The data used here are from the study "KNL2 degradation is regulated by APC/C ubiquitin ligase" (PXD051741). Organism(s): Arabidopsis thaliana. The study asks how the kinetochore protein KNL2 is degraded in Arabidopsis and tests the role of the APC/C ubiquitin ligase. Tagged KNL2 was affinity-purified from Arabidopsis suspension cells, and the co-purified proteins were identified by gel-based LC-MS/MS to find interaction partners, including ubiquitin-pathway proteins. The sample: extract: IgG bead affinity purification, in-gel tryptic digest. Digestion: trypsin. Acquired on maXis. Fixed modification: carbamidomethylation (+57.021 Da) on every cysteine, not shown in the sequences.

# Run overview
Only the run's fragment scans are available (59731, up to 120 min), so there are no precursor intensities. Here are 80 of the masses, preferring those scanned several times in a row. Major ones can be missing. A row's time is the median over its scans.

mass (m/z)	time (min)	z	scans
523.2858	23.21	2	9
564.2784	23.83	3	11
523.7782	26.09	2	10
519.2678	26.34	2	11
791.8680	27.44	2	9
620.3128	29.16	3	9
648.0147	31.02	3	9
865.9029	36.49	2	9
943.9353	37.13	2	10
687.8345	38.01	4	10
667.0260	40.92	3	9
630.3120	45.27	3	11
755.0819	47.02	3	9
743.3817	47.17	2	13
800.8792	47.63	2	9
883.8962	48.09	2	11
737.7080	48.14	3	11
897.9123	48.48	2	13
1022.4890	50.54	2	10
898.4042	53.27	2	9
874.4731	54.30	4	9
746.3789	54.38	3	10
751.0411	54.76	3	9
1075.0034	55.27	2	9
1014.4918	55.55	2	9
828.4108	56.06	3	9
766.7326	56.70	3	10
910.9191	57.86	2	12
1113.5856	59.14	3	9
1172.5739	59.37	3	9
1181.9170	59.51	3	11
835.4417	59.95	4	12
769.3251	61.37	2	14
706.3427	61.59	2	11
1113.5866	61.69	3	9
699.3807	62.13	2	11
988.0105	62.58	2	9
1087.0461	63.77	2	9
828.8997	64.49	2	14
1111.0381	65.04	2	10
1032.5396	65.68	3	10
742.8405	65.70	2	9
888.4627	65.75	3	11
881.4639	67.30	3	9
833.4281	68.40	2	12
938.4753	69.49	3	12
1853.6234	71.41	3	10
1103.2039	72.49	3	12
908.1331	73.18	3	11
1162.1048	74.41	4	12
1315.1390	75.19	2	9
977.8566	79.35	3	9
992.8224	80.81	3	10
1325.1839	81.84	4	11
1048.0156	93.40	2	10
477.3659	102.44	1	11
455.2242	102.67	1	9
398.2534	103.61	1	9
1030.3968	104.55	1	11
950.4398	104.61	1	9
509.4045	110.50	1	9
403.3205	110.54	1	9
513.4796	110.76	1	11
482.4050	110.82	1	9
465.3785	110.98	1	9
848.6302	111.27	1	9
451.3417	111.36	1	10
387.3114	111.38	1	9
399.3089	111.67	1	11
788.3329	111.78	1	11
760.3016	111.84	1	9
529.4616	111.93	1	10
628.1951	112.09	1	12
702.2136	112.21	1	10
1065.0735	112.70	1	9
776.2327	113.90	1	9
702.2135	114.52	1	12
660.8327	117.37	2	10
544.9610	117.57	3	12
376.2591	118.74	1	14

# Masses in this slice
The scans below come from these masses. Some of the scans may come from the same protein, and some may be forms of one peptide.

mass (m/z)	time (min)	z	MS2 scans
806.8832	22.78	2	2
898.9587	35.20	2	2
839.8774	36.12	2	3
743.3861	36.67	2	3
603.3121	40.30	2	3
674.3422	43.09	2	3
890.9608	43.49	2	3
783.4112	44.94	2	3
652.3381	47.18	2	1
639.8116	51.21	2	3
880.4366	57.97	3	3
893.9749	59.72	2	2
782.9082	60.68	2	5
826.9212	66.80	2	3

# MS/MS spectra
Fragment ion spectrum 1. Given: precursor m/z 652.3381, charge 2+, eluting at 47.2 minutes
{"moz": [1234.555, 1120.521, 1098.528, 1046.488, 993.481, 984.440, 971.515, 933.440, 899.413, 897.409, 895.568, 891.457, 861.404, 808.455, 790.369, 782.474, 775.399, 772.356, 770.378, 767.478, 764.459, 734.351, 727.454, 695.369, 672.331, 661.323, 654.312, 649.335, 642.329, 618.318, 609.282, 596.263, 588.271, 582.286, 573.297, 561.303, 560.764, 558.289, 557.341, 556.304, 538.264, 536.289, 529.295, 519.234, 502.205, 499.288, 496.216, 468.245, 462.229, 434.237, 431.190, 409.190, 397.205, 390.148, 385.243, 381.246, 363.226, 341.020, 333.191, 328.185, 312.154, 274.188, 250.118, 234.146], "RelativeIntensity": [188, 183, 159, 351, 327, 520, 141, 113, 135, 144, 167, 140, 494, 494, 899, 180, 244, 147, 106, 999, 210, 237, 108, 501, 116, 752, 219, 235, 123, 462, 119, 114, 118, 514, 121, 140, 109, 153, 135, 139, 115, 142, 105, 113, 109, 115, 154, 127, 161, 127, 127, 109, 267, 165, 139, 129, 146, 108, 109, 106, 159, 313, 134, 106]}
Peak identities:
y2 234.146
y3 397.205
y4 468.245
y5 582.286
y6 695.369
y7 808.455
y8 971.515
b4 496.216
Proposed peptides:
1. AFNYLLNAYSK | 0.99
From: Pentatricopeptide repeat-containing protein At3g54980, mitochondrial (At3g54980, Q9SV46)

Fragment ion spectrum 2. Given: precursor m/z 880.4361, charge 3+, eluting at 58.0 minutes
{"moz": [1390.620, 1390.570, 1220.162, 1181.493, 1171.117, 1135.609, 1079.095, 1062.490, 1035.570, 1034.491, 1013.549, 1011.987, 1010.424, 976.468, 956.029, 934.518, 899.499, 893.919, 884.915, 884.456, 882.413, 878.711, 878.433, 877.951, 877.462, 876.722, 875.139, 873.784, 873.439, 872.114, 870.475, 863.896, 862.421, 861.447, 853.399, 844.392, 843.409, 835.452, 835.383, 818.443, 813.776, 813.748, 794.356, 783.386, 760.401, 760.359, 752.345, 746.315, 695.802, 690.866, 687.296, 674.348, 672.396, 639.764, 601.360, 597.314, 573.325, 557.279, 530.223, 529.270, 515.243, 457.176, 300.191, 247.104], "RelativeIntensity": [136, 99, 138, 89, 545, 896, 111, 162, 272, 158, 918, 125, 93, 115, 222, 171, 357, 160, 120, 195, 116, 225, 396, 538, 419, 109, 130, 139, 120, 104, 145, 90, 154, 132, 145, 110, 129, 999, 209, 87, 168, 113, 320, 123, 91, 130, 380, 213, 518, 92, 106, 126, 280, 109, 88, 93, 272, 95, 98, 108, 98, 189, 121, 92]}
Peak identities:
y5 573.325
y6 672.396
y7 835.452
y8 934.518
y9 1035.570
b13 1390.570
b13^2 695.802
b14^2 752.345
b16^2 853.399
y7-NH3 818.443
b6-H2O 557.279
b8-H2O 783.386
b16-H2O^2 844.392
b17-H2O^2 893.919
Proposed peptides:
1. GVSHPPEPDDMDLITTVYVPISEK | 0.90
From: non-specific serine/threonine protein kinase (Q8RY37)

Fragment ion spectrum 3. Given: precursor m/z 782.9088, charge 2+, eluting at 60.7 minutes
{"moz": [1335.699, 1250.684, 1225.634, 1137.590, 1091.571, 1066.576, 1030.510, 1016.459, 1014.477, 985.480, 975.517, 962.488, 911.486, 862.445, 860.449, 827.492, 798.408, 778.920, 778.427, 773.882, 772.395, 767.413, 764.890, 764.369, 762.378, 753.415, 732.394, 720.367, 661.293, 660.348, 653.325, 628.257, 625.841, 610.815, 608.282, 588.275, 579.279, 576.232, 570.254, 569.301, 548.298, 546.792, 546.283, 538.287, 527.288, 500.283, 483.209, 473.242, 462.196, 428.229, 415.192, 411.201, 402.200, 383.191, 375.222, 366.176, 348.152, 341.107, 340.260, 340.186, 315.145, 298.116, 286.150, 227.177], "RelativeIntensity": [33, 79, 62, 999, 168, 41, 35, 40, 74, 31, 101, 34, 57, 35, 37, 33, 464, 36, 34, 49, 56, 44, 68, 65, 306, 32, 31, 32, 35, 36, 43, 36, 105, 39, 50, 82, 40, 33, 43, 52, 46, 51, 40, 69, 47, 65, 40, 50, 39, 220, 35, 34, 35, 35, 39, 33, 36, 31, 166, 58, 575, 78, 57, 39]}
Peak identities:
y5 473.242
y6 588.275
y8 798.408
y9 911.486
y11 1137.590
y11^2 569.301
y12 1250.684
y12^2 625.841
b2 315.145
b3 428.229
b6 767.413
y6-H2O 570.254
b2-NH3 298.116
b3-NH3 411.201
int(IPE) 340.186
int(PLN[Deamidated]G) 383.191
Proposed peptides:
1. WQIPEIPLN[Deamidated]GSPGR | 0.80
2. none of these | 0.20
From: hypothetical protein (AXX17_At5g56720, A0A178UDG0), if the peptide is right

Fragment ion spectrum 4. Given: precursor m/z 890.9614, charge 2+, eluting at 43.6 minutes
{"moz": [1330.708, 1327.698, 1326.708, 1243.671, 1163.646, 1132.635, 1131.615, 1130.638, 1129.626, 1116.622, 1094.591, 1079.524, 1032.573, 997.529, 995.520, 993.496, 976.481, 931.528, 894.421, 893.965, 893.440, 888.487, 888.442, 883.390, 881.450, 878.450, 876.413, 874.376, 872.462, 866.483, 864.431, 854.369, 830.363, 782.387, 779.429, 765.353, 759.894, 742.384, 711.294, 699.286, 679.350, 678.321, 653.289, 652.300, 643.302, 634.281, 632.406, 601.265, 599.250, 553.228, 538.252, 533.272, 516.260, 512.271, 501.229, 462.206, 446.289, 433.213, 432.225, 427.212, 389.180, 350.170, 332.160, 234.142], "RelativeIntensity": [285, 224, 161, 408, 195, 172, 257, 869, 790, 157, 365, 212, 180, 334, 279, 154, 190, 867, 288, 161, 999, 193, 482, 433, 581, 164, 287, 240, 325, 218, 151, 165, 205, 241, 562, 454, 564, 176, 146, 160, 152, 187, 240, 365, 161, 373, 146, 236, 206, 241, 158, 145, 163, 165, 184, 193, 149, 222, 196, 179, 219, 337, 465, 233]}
Peak identities:
y2 234.142
y4 446.289
y6 632.406
y9 931.528
y10 1032.573
y11 1129.626
y12 1243.671
y13 1330.708
y15^2 759.894
b3 350.170
b5 538.252
b6 652.300
b3-H2O 332.160
b4-H2O 433.213
b6-H2O 634.281
y11 M+1 1130.638
Proposed peptides:
1. YVSTSNPTPMASVLVSK | 0.99
From: Pentatricopeptide repeat-containing protein At3g54980, mitochondrial (At3g54980, Q9SV46)

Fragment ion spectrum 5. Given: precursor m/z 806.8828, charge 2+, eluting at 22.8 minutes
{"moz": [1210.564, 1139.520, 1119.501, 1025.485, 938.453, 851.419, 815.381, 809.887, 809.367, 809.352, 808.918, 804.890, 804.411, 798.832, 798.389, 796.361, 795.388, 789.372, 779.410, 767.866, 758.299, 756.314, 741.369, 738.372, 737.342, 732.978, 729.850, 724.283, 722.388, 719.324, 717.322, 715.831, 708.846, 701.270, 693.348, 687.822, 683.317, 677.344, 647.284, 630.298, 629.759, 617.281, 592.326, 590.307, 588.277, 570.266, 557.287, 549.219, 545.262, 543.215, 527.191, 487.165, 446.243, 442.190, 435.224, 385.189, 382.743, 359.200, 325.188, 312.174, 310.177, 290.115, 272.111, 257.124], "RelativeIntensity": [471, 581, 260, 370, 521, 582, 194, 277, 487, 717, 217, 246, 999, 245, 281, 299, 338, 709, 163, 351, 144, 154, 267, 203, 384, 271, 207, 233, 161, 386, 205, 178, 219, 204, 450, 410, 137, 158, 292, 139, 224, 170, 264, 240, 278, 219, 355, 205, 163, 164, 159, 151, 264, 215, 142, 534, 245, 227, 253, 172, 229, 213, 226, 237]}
Peak identities:
y6 693.348
y8 851.419
y9 938.453
y10 1025.485
y11 1139.520
y11^2 570.266
y12 1210.564
b3 290.115
b6 588.277
b3-H2O 272.111
b4-H2O 385.189
Proposed peptides:
1. AMSIANSSSATSTTQR | 0.90
From: non-specific serine/threonine protein kinase (Q8RY37)

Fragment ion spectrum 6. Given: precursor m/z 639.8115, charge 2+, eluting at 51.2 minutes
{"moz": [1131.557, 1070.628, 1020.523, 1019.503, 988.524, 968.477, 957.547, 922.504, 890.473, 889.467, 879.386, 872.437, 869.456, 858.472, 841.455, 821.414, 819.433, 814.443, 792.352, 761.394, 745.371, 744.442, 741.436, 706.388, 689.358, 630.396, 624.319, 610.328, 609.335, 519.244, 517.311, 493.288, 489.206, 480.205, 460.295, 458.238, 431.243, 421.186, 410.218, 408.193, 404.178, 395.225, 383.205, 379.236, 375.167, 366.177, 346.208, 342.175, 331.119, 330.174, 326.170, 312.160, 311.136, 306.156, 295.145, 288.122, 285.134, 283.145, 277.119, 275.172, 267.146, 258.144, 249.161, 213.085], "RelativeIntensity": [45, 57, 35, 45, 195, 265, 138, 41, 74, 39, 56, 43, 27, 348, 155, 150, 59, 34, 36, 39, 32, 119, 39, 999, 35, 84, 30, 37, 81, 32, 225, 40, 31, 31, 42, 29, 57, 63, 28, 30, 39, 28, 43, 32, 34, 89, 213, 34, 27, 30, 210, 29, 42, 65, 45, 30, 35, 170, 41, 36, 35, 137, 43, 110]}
Peak identities:
y5 609.335
y6 706.388
y7 821.414
y8 968.477
y9 1131.557
b2 311.136
y3-NH3 330.174
y6-NH3 689.358
a2 283.145
Proposed peptides:
1. FYFDPYVATR | 0.99
From: hypothetical protein (AT9943_LOCUS14978, A0A7G2EVK3)

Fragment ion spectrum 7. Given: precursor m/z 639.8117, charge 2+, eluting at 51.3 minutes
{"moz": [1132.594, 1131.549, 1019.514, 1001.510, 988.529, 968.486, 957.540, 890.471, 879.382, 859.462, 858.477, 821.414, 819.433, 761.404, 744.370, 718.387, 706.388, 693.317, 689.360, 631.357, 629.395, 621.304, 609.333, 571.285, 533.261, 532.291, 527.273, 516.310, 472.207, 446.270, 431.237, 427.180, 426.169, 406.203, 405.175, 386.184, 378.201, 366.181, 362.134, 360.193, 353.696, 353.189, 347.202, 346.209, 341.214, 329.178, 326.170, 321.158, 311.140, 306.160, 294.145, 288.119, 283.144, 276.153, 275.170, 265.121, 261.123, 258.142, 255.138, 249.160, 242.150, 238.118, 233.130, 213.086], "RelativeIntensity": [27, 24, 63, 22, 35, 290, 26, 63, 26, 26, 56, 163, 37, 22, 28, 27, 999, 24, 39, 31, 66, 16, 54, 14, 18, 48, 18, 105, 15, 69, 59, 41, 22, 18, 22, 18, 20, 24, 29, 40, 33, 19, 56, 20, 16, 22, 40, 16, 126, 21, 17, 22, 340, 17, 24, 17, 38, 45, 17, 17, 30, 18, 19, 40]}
Same precursor as scan 6 and at about the same time. Shared peaks include scan 6's b2, y5, y6, y7, y8 and y9.
Peak identities:
y3 347.202
y4 446.270
y5 609.333
y6 706.388
y6^2 353.696
y7 821.414
y8 968.486
y9 1131.549
b2 311.140
y6-NH3 689.360
a2 283.144
int(DP) 213.086
int(PY-CO) 233.130
int(PY) 261.123
int(PYV) 360.193
Proposed peptides:
1. FYFDPYVATR | 0.99
From: hypothetical protein (AT9943_LOCUS14978, A0A7G2EVK3)

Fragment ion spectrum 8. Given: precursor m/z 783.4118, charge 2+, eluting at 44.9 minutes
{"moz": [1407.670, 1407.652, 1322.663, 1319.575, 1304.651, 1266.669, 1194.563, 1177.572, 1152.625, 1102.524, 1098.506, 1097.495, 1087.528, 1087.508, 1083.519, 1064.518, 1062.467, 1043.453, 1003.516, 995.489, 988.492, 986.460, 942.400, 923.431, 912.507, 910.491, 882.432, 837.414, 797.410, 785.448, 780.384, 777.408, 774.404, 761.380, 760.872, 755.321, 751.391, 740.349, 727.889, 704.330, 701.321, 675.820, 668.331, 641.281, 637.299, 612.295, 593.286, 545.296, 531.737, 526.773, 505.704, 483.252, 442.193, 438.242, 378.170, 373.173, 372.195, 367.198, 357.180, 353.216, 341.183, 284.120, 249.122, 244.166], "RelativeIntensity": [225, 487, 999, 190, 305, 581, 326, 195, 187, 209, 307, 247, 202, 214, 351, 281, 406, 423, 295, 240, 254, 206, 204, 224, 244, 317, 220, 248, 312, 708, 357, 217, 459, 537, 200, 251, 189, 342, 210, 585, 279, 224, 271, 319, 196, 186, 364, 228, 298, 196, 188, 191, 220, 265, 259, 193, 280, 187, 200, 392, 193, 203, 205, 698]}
Peak identities:
y2 244.166
y7 797.410
y8 910.491
y10 1152.625
y12 1266.669
b4 357.180
b13 1322.663
y3-H2O 341.183
y7-NH3 780.384
b8-H2O 751.391
b13-H2O 1304.651
precursor-H2O^2 774.404
Proposed peptides:
1. EGLGGLELLHTSDPK | 0.90
From: hypothetical protein (AXX17_At5g56720, A0A178UDG0)

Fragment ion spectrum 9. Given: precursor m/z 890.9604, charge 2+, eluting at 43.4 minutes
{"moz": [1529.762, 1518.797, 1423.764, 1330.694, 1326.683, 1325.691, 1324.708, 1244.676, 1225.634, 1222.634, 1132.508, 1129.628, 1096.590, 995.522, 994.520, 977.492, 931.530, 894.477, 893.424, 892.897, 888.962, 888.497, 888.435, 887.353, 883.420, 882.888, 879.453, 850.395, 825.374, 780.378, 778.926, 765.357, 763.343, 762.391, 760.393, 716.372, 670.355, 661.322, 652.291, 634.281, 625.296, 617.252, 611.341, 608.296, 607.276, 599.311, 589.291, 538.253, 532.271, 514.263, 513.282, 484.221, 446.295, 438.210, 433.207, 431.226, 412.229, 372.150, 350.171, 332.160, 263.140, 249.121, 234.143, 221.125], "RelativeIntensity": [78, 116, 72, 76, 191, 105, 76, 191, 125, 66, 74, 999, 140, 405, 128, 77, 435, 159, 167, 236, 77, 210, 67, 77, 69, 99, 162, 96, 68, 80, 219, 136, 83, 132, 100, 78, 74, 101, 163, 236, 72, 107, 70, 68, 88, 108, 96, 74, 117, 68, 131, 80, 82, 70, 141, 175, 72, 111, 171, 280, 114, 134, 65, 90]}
The same precursor as scan 4 and at about the same time. The peaks in common include that scan's b3, b5, b6, y2, y4, y9, y11 and y13.
Peak identities:
y2 234.143
y4 446.295
y9 931.530
y11 1129.628
y13 1330.694
y14^2 716.372
y15 1518.797
b2 263.140
b3 350.171
b5 538.253
b6 652.291
b8 850.395
b3-H2O 332.160
b4-H2O 433.207
b6-H2O 634.281
b11-NH3 1132.508
b15-H2O 1529.762
Proposed peptides:
1. YVSTSNPTPMASVLVSK | 0.99
From: Pentatricopeptide repeat-containing protein At3g54980, mitochondrial (At3g54980, Q9SV46)

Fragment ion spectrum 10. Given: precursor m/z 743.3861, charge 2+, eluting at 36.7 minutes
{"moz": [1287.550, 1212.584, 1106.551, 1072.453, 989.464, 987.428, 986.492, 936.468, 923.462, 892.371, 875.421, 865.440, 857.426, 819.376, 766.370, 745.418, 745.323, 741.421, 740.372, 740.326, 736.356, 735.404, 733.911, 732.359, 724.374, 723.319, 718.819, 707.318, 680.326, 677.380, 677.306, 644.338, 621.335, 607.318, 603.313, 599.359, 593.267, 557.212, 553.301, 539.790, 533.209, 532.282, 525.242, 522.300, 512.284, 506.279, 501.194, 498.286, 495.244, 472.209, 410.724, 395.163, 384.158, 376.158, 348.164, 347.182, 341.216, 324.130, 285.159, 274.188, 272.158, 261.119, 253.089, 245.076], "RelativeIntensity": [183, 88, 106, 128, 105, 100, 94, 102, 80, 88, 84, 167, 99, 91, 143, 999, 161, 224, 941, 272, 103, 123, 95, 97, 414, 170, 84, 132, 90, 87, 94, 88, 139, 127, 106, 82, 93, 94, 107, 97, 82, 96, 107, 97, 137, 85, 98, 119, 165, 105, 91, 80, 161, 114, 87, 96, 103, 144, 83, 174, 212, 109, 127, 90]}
Peak identities:
y2 274.188
y5 603.313
y6 766.370
y7 865.440
y8 936.468
b6 621.335
b11 1212.584
b5-H2O 532.282
Proposed peptides:
1. LIGEHAVYDVDVR | 0.90
From: Enhancer of mRNA-decapping protein 4 (VCS, Q9LTT8)

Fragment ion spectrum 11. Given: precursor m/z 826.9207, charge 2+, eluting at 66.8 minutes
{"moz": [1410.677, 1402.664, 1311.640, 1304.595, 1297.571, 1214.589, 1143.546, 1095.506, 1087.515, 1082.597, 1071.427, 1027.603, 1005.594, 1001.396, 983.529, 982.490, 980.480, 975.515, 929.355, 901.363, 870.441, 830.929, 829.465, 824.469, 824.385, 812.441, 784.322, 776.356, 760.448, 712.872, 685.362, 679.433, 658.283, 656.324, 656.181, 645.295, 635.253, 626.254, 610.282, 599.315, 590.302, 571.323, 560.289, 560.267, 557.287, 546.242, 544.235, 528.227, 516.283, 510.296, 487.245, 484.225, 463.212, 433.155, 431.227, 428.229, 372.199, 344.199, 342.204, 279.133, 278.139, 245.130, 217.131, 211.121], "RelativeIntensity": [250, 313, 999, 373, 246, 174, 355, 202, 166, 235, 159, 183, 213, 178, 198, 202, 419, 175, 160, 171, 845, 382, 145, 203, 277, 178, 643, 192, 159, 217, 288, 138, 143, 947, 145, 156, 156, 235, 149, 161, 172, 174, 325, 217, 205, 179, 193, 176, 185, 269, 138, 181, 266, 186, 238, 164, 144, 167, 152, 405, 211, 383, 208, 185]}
Peak identities:
y5 626.254
y9 980.480
y10 1143.546
y11 1214.589
y12 1311.640
y12^2 656.324
y13^2 712.872
b3 342.204
b5 510.296
Proposed peptides:
1. LDIPAYGALIDGFCK | 0.90
From: Pentatricopeptide repeat-containing protein At3g54980, mitochondrial (At3g54980, Q9SV46) (or a close relative)

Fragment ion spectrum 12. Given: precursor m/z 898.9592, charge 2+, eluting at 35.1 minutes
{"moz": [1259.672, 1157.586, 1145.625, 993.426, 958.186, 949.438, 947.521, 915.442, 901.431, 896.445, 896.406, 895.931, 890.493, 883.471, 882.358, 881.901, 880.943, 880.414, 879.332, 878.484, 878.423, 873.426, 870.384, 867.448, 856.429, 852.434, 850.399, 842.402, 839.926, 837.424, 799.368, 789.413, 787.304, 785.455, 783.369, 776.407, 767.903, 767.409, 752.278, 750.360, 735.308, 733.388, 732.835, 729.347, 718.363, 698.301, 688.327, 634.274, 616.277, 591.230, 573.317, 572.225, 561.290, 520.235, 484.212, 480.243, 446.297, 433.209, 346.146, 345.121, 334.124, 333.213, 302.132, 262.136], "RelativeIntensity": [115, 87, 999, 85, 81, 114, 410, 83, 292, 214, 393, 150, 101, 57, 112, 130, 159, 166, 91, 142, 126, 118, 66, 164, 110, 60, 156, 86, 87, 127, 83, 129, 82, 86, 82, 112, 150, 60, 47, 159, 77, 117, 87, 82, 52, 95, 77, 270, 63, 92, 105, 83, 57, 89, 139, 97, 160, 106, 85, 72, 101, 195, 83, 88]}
Against scan 4, this peptide measures about 16.00 Da heavier. Recurring here: scan 4's y4. Shifted by that mass, divided by the ion's charge: that scan's y9 to 947.521, y11 to 1145.625, y12 to 1259.672, y15^2 to 767.903.
Peak identities:
y3 333.213
y4 446.297
y9 947.521
y11 1145.625
y11^2 573.317
y12 1259.672
y15^2 767.903
b8 850.399
b4-H2O 433.209
b5-H2O 520.235
int(TPM[Oxidation]) 346.146
Proposed peptides:
1. YVSTSNPTPM[Oxidation]ASVLVSK | 0.90
From: Pentatricopeptide repeat-containing protein At3g54980, mitochondrial (At3g54980, Q9SV46)

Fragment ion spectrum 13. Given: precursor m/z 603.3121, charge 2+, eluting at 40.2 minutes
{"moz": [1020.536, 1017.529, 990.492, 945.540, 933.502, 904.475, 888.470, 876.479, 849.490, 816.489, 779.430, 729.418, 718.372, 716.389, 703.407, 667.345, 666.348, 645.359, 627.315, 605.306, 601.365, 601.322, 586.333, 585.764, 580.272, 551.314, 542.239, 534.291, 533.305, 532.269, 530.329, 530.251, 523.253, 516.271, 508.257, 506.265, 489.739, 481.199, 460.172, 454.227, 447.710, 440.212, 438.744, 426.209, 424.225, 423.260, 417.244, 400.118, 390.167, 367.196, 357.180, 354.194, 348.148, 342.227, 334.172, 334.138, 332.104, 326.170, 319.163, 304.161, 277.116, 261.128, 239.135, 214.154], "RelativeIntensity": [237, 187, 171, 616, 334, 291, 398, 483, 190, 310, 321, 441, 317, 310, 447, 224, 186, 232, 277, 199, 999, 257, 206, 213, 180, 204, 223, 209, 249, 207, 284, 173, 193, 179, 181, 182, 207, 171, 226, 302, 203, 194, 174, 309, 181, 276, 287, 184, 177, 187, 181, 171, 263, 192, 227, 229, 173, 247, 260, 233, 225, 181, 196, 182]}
Peak identities:
y3 423.260
y4 551.314
y5 666.348
y6 779.430
y7 876.479
y7^2 438.744
y8 933.502
y9 1020.536
y4-H2O 533.305
y4-NH3 534.291
b6-NH3 523.253
Proposed peptides:
1. ANSGPLDQYLK | 0.99
From: Bifunctional aspartokinase/homoserine dehydrogenase 1, chloroplastic (AKHSDH1, Q9SA18) (or a close relative)

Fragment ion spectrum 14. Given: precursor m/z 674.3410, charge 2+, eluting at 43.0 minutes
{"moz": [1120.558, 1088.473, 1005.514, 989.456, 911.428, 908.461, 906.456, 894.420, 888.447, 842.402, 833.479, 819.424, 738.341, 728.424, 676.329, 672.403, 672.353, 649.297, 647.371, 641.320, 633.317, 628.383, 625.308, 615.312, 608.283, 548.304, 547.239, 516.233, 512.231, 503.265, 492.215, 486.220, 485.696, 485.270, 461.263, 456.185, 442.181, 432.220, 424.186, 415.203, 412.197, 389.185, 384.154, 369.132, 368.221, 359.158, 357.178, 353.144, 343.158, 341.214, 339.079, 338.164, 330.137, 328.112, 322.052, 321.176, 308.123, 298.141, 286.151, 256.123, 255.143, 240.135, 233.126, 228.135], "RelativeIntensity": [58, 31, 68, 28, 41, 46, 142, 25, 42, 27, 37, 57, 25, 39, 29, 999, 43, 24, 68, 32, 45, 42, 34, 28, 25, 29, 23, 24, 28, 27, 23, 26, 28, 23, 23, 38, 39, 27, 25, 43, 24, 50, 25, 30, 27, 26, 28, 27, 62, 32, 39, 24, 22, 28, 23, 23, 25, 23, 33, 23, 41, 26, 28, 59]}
Peak identities:
y5 633.317
y7 819.424
y8 906.456
y9 1005.514
y9^2 503.265
y10 1120.558
b2 228.135
b3 343.158
y5-H2O 615.312
y8-H2O 888.447
b5-NH3 512.231
Proposed peptides:
1. NLDVSSVEEISR | 0.90
From: Enhancer of mRNA-decapping protein 4 (VCS, Q9LTT8)

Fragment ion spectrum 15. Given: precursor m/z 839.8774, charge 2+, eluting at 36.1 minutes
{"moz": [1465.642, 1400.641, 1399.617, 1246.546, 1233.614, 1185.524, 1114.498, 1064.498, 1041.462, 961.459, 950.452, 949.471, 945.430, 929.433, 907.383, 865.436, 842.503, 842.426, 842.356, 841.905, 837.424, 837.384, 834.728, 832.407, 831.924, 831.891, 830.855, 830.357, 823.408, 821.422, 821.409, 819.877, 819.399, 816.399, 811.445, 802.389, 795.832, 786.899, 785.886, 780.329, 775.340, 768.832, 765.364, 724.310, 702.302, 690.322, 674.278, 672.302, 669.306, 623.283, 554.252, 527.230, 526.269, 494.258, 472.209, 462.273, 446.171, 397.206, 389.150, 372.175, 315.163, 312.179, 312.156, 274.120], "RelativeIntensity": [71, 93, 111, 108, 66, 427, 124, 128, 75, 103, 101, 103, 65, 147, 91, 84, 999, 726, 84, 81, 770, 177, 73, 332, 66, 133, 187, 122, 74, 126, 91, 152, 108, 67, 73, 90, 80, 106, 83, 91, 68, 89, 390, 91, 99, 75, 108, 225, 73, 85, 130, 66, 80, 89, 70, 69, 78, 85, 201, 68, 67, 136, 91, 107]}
Peak identities:
y2 312.179
y4 526.269
y6 802.389
y7 949.471
y8 1064.498
y12 1465.642
y13^2 768.832
y12-H2O^2 724.310
y14-NH3^2 795.832
precursor-H2O^2 830.855
Proposed peptides:
1. AAAEGNTDFFEVDHR | 0.90
From: hypothetical protein (AXX17_At5g56720, A0A178UDG0)

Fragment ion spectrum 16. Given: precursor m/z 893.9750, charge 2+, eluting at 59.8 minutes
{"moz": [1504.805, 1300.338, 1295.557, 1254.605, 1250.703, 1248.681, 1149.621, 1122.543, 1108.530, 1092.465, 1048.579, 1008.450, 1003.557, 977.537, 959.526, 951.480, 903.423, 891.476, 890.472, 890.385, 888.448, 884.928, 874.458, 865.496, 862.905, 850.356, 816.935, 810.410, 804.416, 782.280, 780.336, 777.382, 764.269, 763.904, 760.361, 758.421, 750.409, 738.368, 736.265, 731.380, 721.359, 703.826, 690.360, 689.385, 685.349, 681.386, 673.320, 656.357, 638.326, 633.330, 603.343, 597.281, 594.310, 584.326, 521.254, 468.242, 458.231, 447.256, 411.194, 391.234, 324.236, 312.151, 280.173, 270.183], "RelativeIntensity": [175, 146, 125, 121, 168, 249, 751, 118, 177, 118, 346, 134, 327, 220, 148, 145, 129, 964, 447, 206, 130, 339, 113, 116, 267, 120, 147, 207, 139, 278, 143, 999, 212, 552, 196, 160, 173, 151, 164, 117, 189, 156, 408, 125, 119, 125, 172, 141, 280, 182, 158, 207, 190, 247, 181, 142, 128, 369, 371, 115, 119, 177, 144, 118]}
Peak identities:
y5 603.343
y6 750.409
y9 977.537
y10 1048.579
y11 1149.621
y12 1248.681
y15 1504.805
y17^2 816.935
b6 411.194
b8 638.326
b10 810.410
y9-H2O 959.526
b9-H2O 721.359
b15-NH3 1254.605
Proposed peptides:
1. GPGAGAQVTAGGIFSDILR | 0.99
From: Bifunctional aspartokinase/homoserine dehydrogenase 1, chloroplastic (AKHSDH1, Q9SA18) (or a close relative)

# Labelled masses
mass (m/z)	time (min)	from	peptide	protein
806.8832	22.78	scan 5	AMSIANSSSATSTTQR	non-specific serine/threonine protein kinase (Q8RY37)
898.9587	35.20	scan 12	YVSTSNPTPM[Oxidation]ASVLVSK	At3g54980
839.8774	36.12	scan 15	AAAEGNTDFFEVDHR	hypothetical protein (A0A178UDG0)
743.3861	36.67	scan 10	LIGEHAVYDVDVR	VCS
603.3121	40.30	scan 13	ANSGPLDQYLK	AKHSDH1 (or a close relative)
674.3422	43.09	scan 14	NLDVSSVEEISR	VCS
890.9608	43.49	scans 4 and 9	YVSTSNPTPMASVLVSK	At3g54980
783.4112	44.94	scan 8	EGLGGLELLHTSDPK	hypothetical protein (A0A178UDG0)
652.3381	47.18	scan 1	AFNYLLNAYSK	At3g54980
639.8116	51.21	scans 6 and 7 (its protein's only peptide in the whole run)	FYFDPYVATR	hypothetical protein (A0A7G2EVK3) (rests on one peptide)
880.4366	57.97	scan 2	GVSHPPEPDDMDLITTVYVPISEK	non-specific serine/threonine protein kinase (Q8RY37)
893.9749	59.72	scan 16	GPGAGAQVTAGGIFSDILR	AKHSDH1 (or a close relative)
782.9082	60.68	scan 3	WQIPEIPLN[Deamidated]GSPGR (uncertain)	hypothetical protein (A0A178UDG0), if the peptide is right
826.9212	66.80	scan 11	LDIPAYGALIDGFCK	At3g54980 (or a close relative)

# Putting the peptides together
- Scans 1, 4, 9, 11 and 12: 3 peptides of Pentatricopeptide repeat-containing protein At3g54980, mitochondrial (At3g54980, Q9SV46). These scans cover residues 133-149, 165-175 and 652-666 of its 851 residues. 1 of the peptides could also come from a close relative.
- Scans 2 and 5: 2 peptides of non-specific serine/threonine protein kinase (Q8RY37). These scans cover residues 141-164 and 267-282 of its 765 residues.
- Scans 8 and 15: 2 peptides of hypothetical protein (AXX17_At5g56720, A0A178UDG0). These scans cover residues 374-388 and 623-637 of its 646 residues. Scan 3 may belong here too.
- Scans 10 and 14: 2 peptides of Enhancer of mRNA-decapping protein 4 (VCS, Q9LTT8). These scans cover residues 163-175 and 708-719 of its 1344 residues.
- Scans 13 and 16: 2 peptides of Bifunctional aspartokinase/homoserine dehydrogenase 1, chloroplastic (AKHSDH1, Q9SA18). These scans cover residues 670-680 and 884-902 of its 911 residues. Each could also come from a close relative.